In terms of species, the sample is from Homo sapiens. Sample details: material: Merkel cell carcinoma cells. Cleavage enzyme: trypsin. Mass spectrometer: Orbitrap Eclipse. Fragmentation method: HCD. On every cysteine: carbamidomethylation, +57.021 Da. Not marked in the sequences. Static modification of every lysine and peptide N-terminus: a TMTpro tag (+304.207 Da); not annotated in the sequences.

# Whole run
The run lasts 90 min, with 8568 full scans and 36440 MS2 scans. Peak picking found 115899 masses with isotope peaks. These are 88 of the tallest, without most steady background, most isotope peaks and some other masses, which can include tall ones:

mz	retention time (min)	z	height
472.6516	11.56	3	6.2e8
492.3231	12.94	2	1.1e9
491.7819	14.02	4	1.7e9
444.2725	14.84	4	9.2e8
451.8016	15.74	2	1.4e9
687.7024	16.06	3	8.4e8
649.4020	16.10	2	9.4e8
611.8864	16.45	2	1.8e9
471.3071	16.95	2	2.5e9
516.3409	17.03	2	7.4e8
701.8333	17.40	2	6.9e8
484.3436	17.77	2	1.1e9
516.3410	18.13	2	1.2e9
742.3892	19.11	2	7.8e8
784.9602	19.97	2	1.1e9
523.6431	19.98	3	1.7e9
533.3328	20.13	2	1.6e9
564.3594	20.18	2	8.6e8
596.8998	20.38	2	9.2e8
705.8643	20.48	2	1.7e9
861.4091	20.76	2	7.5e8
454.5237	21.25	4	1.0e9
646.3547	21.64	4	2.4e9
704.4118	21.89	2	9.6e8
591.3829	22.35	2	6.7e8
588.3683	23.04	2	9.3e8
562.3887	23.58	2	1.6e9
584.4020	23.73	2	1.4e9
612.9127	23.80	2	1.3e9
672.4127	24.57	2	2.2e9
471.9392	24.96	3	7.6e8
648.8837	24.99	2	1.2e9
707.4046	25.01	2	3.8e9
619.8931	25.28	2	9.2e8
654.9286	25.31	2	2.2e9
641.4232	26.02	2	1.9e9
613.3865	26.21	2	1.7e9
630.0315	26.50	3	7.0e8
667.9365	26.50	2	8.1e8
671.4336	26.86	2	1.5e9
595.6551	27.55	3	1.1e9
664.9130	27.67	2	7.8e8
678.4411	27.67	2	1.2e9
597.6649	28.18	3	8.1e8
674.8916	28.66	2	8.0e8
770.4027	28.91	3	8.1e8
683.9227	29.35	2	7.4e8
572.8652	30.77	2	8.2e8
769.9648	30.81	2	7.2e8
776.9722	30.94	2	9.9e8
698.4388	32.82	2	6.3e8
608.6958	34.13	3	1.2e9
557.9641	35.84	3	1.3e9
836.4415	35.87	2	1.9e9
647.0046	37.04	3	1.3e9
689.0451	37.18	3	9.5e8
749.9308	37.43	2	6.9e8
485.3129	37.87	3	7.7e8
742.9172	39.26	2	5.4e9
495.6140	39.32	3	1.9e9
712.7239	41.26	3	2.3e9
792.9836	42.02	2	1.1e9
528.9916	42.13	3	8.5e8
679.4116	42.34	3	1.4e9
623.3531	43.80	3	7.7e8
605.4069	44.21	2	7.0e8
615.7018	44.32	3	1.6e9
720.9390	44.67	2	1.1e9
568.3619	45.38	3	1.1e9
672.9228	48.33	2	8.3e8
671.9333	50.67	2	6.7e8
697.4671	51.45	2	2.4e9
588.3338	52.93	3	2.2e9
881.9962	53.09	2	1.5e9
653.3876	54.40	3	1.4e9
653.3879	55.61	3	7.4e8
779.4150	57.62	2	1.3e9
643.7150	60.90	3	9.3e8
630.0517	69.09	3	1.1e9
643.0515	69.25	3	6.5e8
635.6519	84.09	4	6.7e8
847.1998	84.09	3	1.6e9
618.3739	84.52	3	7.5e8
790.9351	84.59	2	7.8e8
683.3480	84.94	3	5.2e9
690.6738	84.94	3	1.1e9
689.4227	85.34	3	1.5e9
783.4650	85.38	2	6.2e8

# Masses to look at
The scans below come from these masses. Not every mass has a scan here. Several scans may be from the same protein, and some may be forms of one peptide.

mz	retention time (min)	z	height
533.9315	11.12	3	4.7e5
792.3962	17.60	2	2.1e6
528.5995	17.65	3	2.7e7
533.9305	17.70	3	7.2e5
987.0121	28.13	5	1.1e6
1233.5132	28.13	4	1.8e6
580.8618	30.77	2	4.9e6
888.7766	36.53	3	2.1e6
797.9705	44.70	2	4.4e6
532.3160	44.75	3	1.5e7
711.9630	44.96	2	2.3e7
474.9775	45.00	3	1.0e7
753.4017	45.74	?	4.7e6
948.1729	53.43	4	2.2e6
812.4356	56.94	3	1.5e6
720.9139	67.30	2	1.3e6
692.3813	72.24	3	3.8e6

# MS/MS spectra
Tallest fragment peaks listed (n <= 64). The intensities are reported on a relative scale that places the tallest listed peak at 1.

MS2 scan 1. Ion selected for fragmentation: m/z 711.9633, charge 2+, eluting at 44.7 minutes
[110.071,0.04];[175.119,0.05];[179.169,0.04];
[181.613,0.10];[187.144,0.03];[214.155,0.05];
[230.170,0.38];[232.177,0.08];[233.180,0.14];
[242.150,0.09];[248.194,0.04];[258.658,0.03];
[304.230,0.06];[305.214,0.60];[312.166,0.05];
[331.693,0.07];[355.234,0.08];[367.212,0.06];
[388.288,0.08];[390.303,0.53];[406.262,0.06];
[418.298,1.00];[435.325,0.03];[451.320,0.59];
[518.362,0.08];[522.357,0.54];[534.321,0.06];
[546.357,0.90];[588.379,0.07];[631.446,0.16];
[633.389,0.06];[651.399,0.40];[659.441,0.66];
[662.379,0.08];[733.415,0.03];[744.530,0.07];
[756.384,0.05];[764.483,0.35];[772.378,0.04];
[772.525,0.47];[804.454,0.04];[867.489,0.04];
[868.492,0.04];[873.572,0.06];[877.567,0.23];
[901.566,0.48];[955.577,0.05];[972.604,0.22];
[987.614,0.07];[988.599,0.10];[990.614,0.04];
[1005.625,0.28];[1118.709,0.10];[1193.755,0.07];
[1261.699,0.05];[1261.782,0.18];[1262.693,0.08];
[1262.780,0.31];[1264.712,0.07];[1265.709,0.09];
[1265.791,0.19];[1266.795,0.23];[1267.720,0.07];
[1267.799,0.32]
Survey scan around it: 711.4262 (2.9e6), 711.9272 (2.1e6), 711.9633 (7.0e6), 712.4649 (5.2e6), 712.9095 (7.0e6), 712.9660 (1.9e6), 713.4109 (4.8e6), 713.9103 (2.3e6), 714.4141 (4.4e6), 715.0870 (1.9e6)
Candidate sequences:
1) IQLLEAK [confident, 99%]
Source protein: Protein polybromo-1 (PBRM1, Q86U86)
Assignments:
y1 +K	451.320
y2 +A	522.357
y3 +E	651.399
y4 +L	764.483
y5 +L	877.567
y6 +Q	1005.625
b1 +I	418.298
b2 +Q	546.357
b3 +L	659.441
b4 +L	772.525
b5 +E	901.566
b6 +A	972.604
y3-18	633.389
y6-18	987.614
y6-17	988.599
b6-17	955.577
a1	390.303
a2	518.362
a3	631.446
a4	744.530
a5	873.572
QL-28 internal	214.155
QL internal	242.150
QLL internal	355.234
cleaved tag	305.214

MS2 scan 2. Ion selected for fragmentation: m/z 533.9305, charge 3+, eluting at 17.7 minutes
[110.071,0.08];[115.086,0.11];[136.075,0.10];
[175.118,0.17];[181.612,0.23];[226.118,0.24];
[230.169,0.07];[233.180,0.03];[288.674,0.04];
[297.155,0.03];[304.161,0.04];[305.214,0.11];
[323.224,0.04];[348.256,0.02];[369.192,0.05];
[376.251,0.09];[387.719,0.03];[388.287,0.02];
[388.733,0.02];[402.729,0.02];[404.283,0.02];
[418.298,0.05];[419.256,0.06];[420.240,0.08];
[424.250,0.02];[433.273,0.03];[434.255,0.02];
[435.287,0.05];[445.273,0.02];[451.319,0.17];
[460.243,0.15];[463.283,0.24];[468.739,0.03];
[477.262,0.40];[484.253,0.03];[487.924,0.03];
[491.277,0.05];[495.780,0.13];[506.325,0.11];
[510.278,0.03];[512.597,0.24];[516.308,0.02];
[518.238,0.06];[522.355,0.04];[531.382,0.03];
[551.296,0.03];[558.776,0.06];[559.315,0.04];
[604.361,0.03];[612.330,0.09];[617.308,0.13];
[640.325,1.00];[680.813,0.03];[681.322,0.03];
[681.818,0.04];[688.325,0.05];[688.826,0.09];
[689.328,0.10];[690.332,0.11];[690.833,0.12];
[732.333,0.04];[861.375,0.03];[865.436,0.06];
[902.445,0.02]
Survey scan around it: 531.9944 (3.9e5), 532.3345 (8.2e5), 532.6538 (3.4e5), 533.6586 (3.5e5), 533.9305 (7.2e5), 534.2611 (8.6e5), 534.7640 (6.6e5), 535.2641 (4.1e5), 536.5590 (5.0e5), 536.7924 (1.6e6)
Candidate sequences:
1) DRVEDVM[+15.9949]MER [possible, 45%]
2) DRVEDVMM[+15.9949]ER [possible, 45%]
Source protein: Laminin subunit beta-1 (LAMB1, P07942)
Assignments (first sequence):
y1 +R	175.118
y2 +E	304.161
b1 +D	420.240
b2^2 +R	288.674
b4^2 +VE	402.729
b5^2 +D	460.243
y4-64	518.238
y5-64	617.308
y6-64	732.333
y7-64	861.375
b2-17	559.315
b5-17	902.445
p-64^3	512.597
cleaved tag	305.214

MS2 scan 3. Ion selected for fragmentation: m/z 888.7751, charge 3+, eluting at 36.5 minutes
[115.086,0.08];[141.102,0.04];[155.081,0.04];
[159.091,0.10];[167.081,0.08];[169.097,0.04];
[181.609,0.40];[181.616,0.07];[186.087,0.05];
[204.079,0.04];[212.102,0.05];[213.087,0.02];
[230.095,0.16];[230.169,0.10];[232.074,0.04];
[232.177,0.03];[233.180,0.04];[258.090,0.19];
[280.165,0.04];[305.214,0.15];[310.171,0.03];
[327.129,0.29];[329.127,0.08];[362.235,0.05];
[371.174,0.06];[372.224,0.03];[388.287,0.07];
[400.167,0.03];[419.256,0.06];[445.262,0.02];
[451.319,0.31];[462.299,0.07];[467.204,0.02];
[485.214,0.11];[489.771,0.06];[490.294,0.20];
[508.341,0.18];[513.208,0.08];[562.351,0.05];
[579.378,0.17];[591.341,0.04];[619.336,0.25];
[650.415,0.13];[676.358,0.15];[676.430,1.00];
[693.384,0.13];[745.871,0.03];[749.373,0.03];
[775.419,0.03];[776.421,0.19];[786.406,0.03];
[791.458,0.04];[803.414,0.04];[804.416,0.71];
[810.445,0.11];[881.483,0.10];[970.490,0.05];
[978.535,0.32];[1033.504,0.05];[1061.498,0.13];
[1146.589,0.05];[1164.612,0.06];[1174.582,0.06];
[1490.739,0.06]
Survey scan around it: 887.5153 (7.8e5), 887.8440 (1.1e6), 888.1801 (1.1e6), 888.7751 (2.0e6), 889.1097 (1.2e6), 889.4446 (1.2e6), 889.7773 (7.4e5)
Candidate sequences:
1) GGAEGQPCLPGGDWPACAQK [confident, 99%]
Source protein: Integrator complex assembly factor BRAT1 (BRAT1, Q6PJG6)
Assignments:
y1 +K	451.319
y2 +Q	579.378
y3 +A	650.415
y4 +C	810.445
y5 +A	881.483
y6 +P	978.535
y6^2	489.771
y7 +W	1164.612
y11	1490.739
y11^2	745.871
b1 +G	362.235
b2 +G	419.256
b3 +A	490.294
b4 +E	619.336
b5 +G	676.358
b6 +Q	804.416
b8 +PC	1061.498
b9 +L	1174.582
y2-17	562.351
b6-18	786.406
a3	462.299
a4	591.341
a6	776.421
a8	1033.504
a9	1146.589
PA-28 internal	141.102
PG internal	155.081
PA internal	169.097
GQ internal	186.087
AC-28 internal	204.079
PGG internal	212.102
PC-28 internal	230.095
AC internal	232.074
PC internal	258.090
PGGD internal	327.129
PAC internal	329.127
PCL internal	371.174
PACA internal	400.167
PGGDW internal	513.208
Imm-W	159.091
cleaved tag	305.214

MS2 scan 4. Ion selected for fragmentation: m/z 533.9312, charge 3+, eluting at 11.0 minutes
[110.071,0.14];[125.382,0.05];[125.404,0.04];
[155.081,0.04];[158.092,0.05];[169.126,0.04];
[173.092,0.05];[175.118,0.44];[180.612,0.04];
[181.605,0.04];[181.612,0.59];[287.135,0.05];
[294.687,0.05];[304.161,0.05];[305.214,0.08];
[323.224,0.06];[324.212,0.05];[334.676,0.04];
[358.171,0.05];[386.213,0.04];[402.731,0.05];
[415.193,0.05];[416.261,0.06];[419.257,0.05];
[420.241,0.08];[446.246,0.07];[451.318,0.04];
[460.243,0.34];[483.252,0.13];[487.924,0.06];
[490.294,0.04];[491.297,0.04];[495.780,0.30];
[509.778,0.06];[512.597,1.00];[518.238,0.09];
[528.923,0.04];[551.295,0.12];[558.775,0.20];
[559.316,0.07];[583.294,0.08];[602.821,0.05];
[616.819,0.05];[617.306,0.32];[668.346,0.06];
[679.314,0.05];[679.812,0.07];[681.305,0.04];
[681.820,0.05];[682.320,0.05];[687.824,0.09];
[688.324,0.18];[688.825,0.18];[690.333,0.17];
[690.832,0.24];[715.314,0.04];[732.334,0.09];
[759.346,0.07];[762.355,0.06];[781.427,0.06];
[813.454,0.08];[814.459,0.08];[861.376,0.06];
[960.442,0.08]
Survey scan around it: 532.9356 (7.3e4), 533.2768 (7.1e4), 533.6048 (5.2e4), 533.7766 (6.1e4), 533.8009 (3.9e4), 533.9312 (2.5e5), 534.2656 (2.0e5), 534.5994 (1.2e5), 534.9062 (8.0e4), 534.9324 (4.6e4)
Candidate sequences:
1) DRVEDVM[+15.9949]MER [probable, 85%]
2) DRVEDVMM[+15.9949]ER [unlikely, 10%]
Source protein: Laminin subunit beta-1 (LAMB1, P07942)
Assignments (first sequence):
y1 +R	175.118
y2 +E	304.161
y5 +VM[+15.9949]M	681.305
b1 +D	420.241
b4^2 +RVE	402.731
b5^2 +D	460.243
b6^2 +V	509.778
b7^2 +M[+15.9949]	583.294
y1-17	158.092
y2-17	287.135
y4-64	518.238
y5-64	617.306
y6-64	732.334
y7-64	861.376
y8-64	960.442
b2-17	559.316
p-64^3	512.597
cleaved tag	305.214

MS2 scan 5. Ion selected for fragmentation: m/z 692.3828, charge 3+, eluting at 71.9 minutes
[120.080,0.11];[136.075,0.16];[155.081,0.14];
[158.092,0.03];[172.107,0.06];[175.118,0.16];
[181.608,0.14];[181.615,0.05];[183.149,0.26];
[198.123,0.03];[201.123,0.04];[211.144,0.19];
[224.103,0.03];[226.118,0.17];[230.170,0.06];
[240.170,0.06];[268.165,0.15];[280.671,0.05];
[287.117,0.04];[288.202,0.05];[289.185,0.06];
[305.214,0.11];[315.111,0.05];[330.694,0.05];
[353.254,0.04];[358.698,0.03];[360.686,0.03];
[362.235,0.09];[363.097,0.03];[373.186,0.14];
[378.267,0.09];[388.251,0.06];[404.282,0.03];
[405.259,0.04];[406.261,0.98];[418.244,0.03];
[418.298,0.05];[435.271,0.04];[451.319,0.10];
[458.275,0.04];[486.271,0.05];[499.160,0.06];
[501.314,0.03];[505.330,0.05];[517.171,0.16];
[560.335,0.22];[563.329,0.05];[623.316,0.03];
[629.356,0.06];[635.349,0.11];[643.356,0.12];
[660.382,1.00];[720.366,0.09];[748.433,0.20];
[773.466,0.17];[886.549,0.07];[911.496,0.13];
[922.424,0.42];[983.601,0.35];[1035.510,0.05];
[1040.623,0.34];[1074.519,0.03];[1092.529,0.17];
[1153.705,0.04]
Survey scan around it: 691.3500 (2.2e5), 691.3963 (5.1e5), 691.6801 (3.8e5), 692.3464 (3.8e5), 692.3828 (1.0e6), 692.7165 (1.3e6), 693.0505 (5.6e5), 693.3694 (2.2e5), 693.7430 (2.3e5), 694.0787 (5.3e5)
Candidate sequences:
1) TPGCSDLGPLIPQFLR [confident, 99%]
Source protein: Integrator complex assembly factor BRAT1 (BRAT1, Q6PJG6)
Assignments:
y1 +R	175.118
y2 +L	288.202
y3 +F	435.271
y4 +Q	563.329
y5 +P	660.382
y5^2	330.694
y6 +I	773.466
y7 +L	886.549
y8 +P	983.601
y9 +G	1040.623
y10 +L	1153.705
b1 +T	406.261
b3 +PG	560.335
b4 +C	720.366
b6 +SD	922.424
b7 +L	1035.510
b8 +G	1092.529
y1-17	158.092
y3-17	418.244
y5-17	643.356
b8-18	1074.519
a1	378.267
PG internal	155.081
PL-28 internal	183.149
PQ-28 internal	198.123
PL internal	211.144
PQ internal	226.118
LGP internal	268.165
PGC internal	315.111
CSD internal	363.097
PQF internal	373.186
IPQF internal	486.271
PGCSD internal	517.171
Imm-F	120.080
cleaved tag	305.214

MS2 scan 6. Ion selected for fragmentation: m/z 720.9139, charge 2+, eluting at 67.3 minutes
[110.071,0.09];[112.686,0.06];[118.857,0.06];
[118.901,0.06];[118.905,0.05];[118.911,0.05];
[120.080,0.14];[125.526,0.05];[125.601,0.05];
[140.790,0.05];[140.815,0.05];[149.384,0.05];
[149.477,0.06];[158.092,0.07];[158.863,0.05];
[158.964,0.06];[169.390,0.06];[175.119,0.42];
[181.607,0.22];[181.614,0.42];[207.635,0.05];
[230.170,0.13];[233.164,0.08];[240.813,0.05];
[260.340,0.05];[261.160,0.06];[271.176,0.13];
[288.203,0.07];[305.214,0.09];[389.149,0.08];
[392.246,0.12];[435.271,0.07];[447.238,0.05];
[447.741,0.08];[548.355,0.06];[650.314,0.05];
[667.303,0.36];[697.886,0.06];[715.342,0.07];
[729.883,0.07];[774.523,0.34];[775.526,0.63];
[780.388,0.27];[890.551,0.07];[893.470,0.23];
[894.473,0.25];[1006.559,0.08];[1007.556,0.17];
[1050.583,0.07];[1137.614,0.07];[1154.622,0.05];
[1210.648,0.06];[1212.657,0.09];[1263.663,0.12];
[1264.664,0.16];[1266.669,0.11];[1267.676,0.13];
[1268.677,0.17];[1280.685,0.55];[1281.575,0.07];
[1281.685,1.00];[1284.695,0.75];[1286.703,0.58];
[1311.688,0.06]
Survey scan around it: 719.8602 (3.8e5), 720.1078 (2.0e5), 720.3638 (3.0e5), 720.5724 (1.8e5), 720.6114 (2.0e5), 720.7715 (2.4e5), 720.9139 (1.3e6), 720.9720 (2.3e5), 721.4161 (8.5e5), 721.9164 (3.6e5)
Candidate sequences:
1) SCDLLLFLR [confident, 99%]
Source protein: Integrator complex assembly factor BRAT1 (BRAT1, Q6PJG6)
Assignments:
y1 +R	175.119
y2 +L	288.203
y3 +F	435.271
y4 +L	548.355
y6 +LL	774.523
b1 +S	392.246
b3 +CD	667.303
b4 +L	780.388
b5 +L	893.470
b6 +L	1006.559
y1-17	158.092
y2-17	271.176
CDL internal	389.149
Imm-F	120.080
cleaved tag	305.214
b5 iso1	894.473

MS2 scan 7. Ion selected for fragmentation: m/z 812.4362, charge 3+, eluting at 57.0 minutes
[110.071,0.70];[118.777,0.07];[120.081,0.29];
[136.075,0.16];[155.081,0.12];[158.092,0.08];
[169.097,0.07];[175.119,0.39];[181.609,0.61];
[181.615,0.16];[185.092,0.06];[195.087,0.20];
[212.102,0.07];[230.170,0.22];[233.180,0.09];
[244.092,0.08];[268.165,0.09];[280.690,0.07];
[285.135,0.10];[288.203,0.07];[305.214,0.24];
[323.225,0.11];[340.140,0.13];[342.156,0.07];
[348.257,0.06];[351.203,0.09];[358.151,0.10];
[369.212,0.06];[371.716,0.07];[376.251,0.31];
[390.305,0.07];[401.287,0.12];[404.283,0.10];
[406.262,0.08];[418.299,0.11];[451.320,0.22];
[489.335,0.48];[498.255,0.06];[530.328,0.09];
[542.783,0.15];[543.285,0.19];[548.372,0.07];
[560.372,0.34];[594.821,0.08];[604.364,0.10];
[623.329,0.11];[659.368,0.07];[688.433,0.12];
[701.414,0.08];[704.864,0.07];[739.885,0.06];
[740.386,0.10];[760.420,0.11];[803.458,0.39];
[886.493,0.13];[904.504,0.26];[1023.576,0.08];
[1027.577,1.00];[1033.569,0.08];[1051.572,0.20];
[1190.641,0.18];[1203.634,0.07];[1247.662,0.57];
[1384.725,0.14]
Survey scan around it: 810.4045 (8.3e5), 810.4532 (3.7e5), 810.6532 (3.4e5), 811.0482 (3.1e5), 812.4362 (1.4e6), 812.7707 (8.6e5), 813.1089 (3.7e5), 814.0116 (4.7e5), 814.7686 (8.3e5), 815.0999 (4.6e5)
Candidate sequences:
1) ALAQDTFHGYPGITEELLR [confident, 99%]
Source protein: COMM domain-containing protein 1 (COMMD1, Q8N668)
Assignments:
y1 +R	175.119
y2 +L	288.203
y3 +L	401.287
y4 +E	530.328
y5 +E	659.368
y6 +T	760.420
y9 +PGI	1027.577
y10 +Y	1190.641
y11 +G	1247.662
y12 +H	1384.725
b1 +A	376.251
b2 +L	489.335
b3 +A	560.372
b4 +Q	688.433
b5 +D	803.458
b6 +T	904.504
b7 +F	1051.572
b8^2 +H	594.821
b9^2 +G	623.329
b10^2 +Y	704.864
y1-17	158.092
b6-18	886.493
b7-18	1033.569
a1	348.257
a7	1023.576
PG internal	155.081
HG internal	195.087
QD internal	244.092
PGI internal	268.165
FH internal	285.135
FHG internal	342.156
HGY internal	358.151
PGIT internal	369.212
PGITE internal	498.255
Imm-H	110.071
Imm-F	120.081
Imm-Y	136.075
cleaved tag	305.214

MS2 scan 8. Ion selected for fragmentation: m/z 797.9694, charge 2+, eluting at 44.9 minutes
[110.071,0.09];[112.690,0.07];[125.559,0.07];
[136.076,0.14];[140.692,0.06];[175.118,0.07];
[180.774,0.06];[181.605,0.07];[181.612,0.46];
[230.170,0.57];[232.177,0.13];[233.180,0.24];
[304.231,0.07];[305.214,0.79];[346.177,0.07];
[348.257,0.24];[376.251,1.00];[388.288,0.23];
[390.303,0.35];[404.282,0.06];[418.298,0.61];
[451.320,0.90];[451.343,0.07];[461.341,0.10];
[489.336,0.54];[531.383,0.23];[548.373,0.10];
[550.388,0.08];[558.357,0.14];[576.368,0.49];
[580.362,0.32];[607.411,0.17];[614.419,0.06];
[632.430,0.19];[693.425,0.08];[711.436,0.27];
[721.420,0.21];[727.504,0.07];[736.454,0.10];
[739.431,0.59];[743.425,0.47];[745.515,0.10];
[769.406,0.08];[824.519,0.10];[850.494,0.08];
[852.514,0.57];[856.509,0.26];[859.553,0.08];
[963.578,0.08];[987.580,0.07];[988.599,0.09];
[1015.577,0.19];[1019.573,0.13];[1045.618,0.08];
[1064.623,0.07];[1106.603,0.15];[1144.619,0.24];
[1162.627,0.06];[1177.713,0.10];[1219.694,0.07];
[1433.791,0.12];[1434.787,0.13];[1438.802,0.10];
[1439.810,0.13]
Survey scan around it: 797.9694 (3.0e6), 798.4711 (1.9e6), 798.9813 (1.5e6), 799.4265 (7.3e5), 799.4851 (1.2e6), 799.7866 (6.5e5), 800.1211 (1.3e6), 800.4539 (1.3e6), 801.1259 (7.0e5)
Candidate sequences:
1) ALSYLYEK [confident, 99%]
Source protein: Kynurenine--oxoglutarate transaminase 3 (KYAT3, Q6YP21)
Assignments:
y1 +K	451.320
y2 +E	580.362
y3 +Y	743.425
y4 +L	856.509
y5 +Y	1019.573
y6 +S	1106.603
y7 +L	1219.694
b1 +A	376.251
b2 +L	489.336
b3 +S	576.368
b4 +Y	739.431
b5 +L	852.514
b6 +Y	1015.577
b7 +E	1144.619
b3-18	558.357
b4-18	721.420
a1	348.257
a2	461.341
a3	548.373
a4	711.436
a5	824.519
a6	987.580
Imm-Y	136.076
cleaved tag	305.214

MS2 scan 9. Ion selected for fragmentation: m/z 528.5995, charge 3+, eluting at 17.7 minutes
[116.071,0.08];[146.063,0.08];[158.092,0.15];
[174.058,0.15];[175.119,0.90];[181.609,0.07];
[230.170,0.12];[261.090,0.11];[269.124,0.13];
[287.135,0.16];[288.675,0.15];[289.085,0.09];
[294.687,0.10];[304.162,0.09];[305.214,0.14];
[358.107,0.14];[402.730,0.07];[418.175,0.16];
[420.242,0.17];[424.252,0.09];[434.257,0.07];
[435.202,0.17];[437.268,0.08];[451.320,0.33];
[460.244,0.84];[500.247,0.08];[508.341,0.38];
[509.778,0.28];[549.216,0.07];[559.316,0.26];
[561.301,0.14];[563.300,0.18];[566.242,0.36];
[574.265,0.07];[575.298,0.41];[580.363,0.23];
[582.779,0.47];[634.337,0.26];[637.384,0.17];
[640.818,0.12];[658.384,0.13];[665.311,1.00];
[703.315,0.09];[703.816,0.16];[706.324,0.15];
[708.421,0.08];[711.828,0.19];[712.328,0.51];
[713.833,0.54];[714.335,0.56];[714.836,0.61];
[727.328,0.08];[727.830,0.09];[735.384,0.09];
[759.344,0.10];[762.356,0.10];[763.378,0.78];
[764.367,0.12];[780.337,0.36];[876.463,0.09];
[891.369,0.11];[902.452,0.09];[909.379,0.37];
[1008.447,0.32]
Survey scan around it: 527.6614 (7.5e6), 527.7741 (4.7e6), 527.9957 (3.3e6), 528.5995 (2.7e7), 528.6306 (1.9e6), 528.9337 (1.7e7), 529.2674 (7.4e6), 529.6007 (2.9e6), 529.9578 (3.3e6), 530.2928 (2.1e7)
Against scan 4, the neutral mass is about 16.00 Da lighter. Recurring here: that scan's b1, b4^2, b5^2, b6^2, y1 and y2. Moved by the same mass, divided by the ion's charge: scan 4's b7^2 to 575.298, y5 to 665.311.
Candidate sequences:
1) DRVEDVMMER [confident, 99%]
Source protein: Laminin subunit beta-1 (LAMB1, P07942)
Assignments:
y1 +R	175.119
y2 +E	304.162
y3 +M	435.202
y4 +M	566.242
y5 +V	665.311
y6 +D	780.337
y7 +E	909.379
y8 +V	1008.447
y9^2 +R	582.779
b1 +D	420.242
b2^2 +R	288.675
b4^2 +VE	402.730
b5^2 +D	460.244
b6^2 +V	509.778
b7^2 +M	575.298
b8^2 +M	640.818
y1-17	158.092
y2-17	287.135
y3-17	418.175
y4-17	549.216
y7-18	891.369
y9-17^2	574.265
b2-17	559.316
b3-17	658.384
b5-17	902.452
ME internal	261.090
RVED internal	500.247
cleaved tag	305.214

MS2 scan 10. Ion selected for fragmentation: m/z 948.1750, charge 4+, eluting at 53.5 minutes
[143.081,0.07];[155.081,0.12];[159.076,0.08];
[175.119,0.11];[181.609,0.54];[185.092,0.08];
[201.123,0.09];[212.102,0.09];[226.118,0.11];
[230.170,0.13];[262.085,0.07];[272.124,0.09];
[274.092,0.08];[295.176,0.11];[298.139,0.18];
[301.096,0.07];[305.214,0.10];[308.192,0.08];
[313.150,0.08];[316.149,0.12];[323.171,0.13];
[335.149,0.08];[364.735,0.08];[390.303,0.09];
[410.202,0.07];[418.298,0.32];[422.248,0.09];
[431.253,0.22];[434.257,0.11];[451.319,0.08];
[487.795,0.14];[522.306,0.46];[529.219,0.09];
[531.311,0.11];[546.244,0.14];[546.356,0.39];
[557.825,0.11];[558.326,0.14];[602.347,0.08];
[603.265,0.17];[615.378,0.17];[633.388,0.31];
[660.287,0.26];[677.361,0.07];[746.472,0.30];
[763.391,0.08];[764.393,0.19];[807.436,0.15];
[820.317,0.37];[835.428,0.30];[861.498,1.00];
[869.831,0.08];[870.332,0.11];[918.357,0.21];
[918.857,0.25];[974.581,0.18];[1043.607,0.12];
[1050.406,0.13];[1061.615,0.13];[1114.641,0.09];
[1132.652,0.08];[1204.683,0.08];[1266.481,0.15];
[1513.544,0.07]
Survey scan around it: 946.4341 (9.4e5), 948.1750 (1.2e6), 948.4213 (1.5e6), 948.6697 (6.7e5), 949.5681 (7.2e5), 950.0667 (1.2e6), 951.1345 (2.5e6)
Candidate sequences:
1) LQSLDLSAAAEMTCGTPPGASCSETECGGPNCR selected as M+1 [confident, 99%]
Source protein: Laminin subunit beta-1 (LAMB1, P07942)
Assignments:
y1 +R	175.119
y2 +C	335.149
y4 +PN	546.244
y5 +G	603.265
y6 +G	660.287
y7 +C	820.317
y9 +TE	1050.406
y11 +SE	1266.481
y13 +SC	1513.544
y16^2 +PGA	869.831
y17^2 +P	918.357
b1 +L	418.298
b2 +Q	546.356
b3 +S	633.388
b4 +L	746.472
b5 +D	861.498
b6 +L	974.581
b7 +S	1061.615
b8 +A	1132.652
y4-17	529.219
b3-18	615.378
b7-18	1043.607
b8-18	1114.641
a1	390.303
AA internal	143.081
PG internal	155.081
SA internal	159.076
SL internal	201.123
PN internal	212.102
PGA internal	226.118
TC internal	262.085
AAE internal	272.124
SLD-18 internal	298.139
PGAS internal	313.150
SLD internal	316.149
PPGA internal	323.171
PPGAS internal	410.202
cleaved tag	305.214
y16^2 iso1	870.332
y17^2 iso1	918.857

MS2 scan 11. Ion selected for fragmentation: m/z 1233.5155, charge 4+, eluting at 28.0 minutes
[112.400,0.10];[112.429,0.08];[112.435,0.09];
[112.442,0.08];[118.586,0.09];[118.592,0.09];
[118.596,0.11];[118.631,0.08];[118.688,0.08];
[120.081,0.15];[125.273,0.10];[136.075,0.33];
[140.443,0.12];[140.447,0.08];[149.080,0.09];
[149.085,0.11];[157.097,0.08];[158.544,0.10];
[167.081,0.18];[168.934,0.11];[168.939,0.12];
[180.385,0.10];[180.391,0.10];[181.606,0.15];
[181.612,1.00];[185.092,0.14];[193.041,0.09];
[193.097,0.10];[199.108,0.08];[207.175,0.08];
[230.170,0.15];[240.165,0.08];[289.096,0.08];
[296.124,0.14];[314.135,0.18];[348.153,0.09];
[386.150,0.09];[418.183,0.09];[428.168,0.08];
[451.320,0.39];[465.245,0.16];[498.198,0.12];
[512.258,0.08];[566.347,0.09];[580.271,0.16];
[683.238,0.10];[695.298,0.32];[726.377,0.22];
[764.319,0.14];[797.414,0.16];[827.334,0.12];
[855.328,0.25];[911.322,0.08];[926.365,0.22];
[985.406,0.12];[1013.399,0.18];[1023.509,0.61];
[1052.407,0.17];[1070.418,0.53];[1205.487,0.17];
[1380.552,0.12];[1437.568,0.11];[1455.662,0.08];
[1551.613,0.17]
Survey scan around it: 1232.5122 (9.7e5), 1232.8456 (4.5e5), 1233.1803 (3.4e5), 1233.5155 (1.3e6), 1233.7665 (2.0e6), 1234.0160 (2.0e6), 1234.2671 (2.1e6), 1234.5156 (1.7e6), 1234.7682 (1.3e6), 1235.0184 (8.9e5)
Candidate sequences:
1) CDDCASGYFGNPSEVGGSCQPCQCHNNIDTTDPEACDK [probable, 90%]
Source protein: Laminin subunit beta-1 (LAMB1, P07942)
Assignments:
y1 +K	451.320
y2 +D	566.347
y3 +C	726.377
y4 +A	797.414
y6 +PE	1023.509
y6^2	512.258
y10	1455.662
b1 +C	465.245
b2 +D	580.271
b3 +D	695.298
b4 +C	855.328
b5 +A	926.365
b6 +S	1013.399
b7 +G	1070.418
b9 +YF	1380.552
b10 +G	1437.568
b11 +N	1551.613
b7-18	1052.407
a4	827.334
a6	985.406
VG internal	157.097
PS-18 internal	167.081
PS internal	185.092
CQ internal	289.096
PSE-18 internal	296.124
PSE internal	314.135
CQP internal	386.150
PCQCH internal	683.238
Imm-F	120.081
Imm-Y	136.075

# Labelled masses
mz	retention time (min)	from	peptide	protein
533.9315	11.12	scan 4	DRVEDVM[+15.9949]MER (site uncertain)	LAMB1
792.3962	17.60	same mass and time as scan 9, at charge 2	DRVEDVMMER	LAMB1
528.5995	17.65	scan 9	DRVEDVMMER	LAMB1
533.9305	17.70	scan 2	DRVEDVM[+15.9949]MER (site uncertain)	LAMB1
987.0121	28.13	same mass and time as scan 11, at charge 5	CDDCASGYFGNPSEVGGSCQPCQCHNNIDTTDPEACDK	LAMB1
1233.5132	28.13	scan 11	CDDCASGYFGNPSEVGGSCQPCQCHNNIDTTDPEACDK	LAMB1
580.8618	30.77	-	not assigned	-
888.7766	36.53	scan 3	GGAEGQPCLPGGDWPACAQK	BRAT1
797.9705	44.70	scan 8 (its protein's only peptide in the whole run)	ALSYLYEK	KYAT3 (rests on one peptide)
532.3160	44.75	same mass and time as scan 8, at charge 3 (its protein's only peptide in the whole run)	ALSYLYEK	KYAT3 (rests on one peptide)
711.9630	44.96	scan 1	IQLLEAK	PBRM1
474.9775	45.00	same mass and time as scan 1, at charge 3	IQLLEAK	PBRM1
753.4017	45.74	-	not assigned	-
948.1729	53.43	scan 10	LQSLDLSAAAEMTCGTPPGASCSETECGGPNCR selected as M+1	LAMB1
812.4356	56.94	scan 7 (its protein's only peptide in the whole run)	ALAQDTFHGYPGITEELLR	COMMD1 (rests on one peptide)
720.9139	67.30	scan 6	SCDLLLFLR	BRAT1
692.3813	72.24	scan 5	TPGCSDLGPLIPQFLR	BRAT1

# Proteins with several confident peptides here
- Scans 2, 4, 9, 10 and 11: 3 peptides of Laminin subunit beta-1 (LAMB1, P07942). These scans cover residues 955-992, 1354-1363 and 1385-1417 of its 1786 residues.
- Scans 3, 5 and 6: 3 peptides of Integrator complex assembly factor BRAT1 (BRAT1, Q6PJG6). These scans cover residues 178-197, 484-499 and 719-727 of its 821 residues.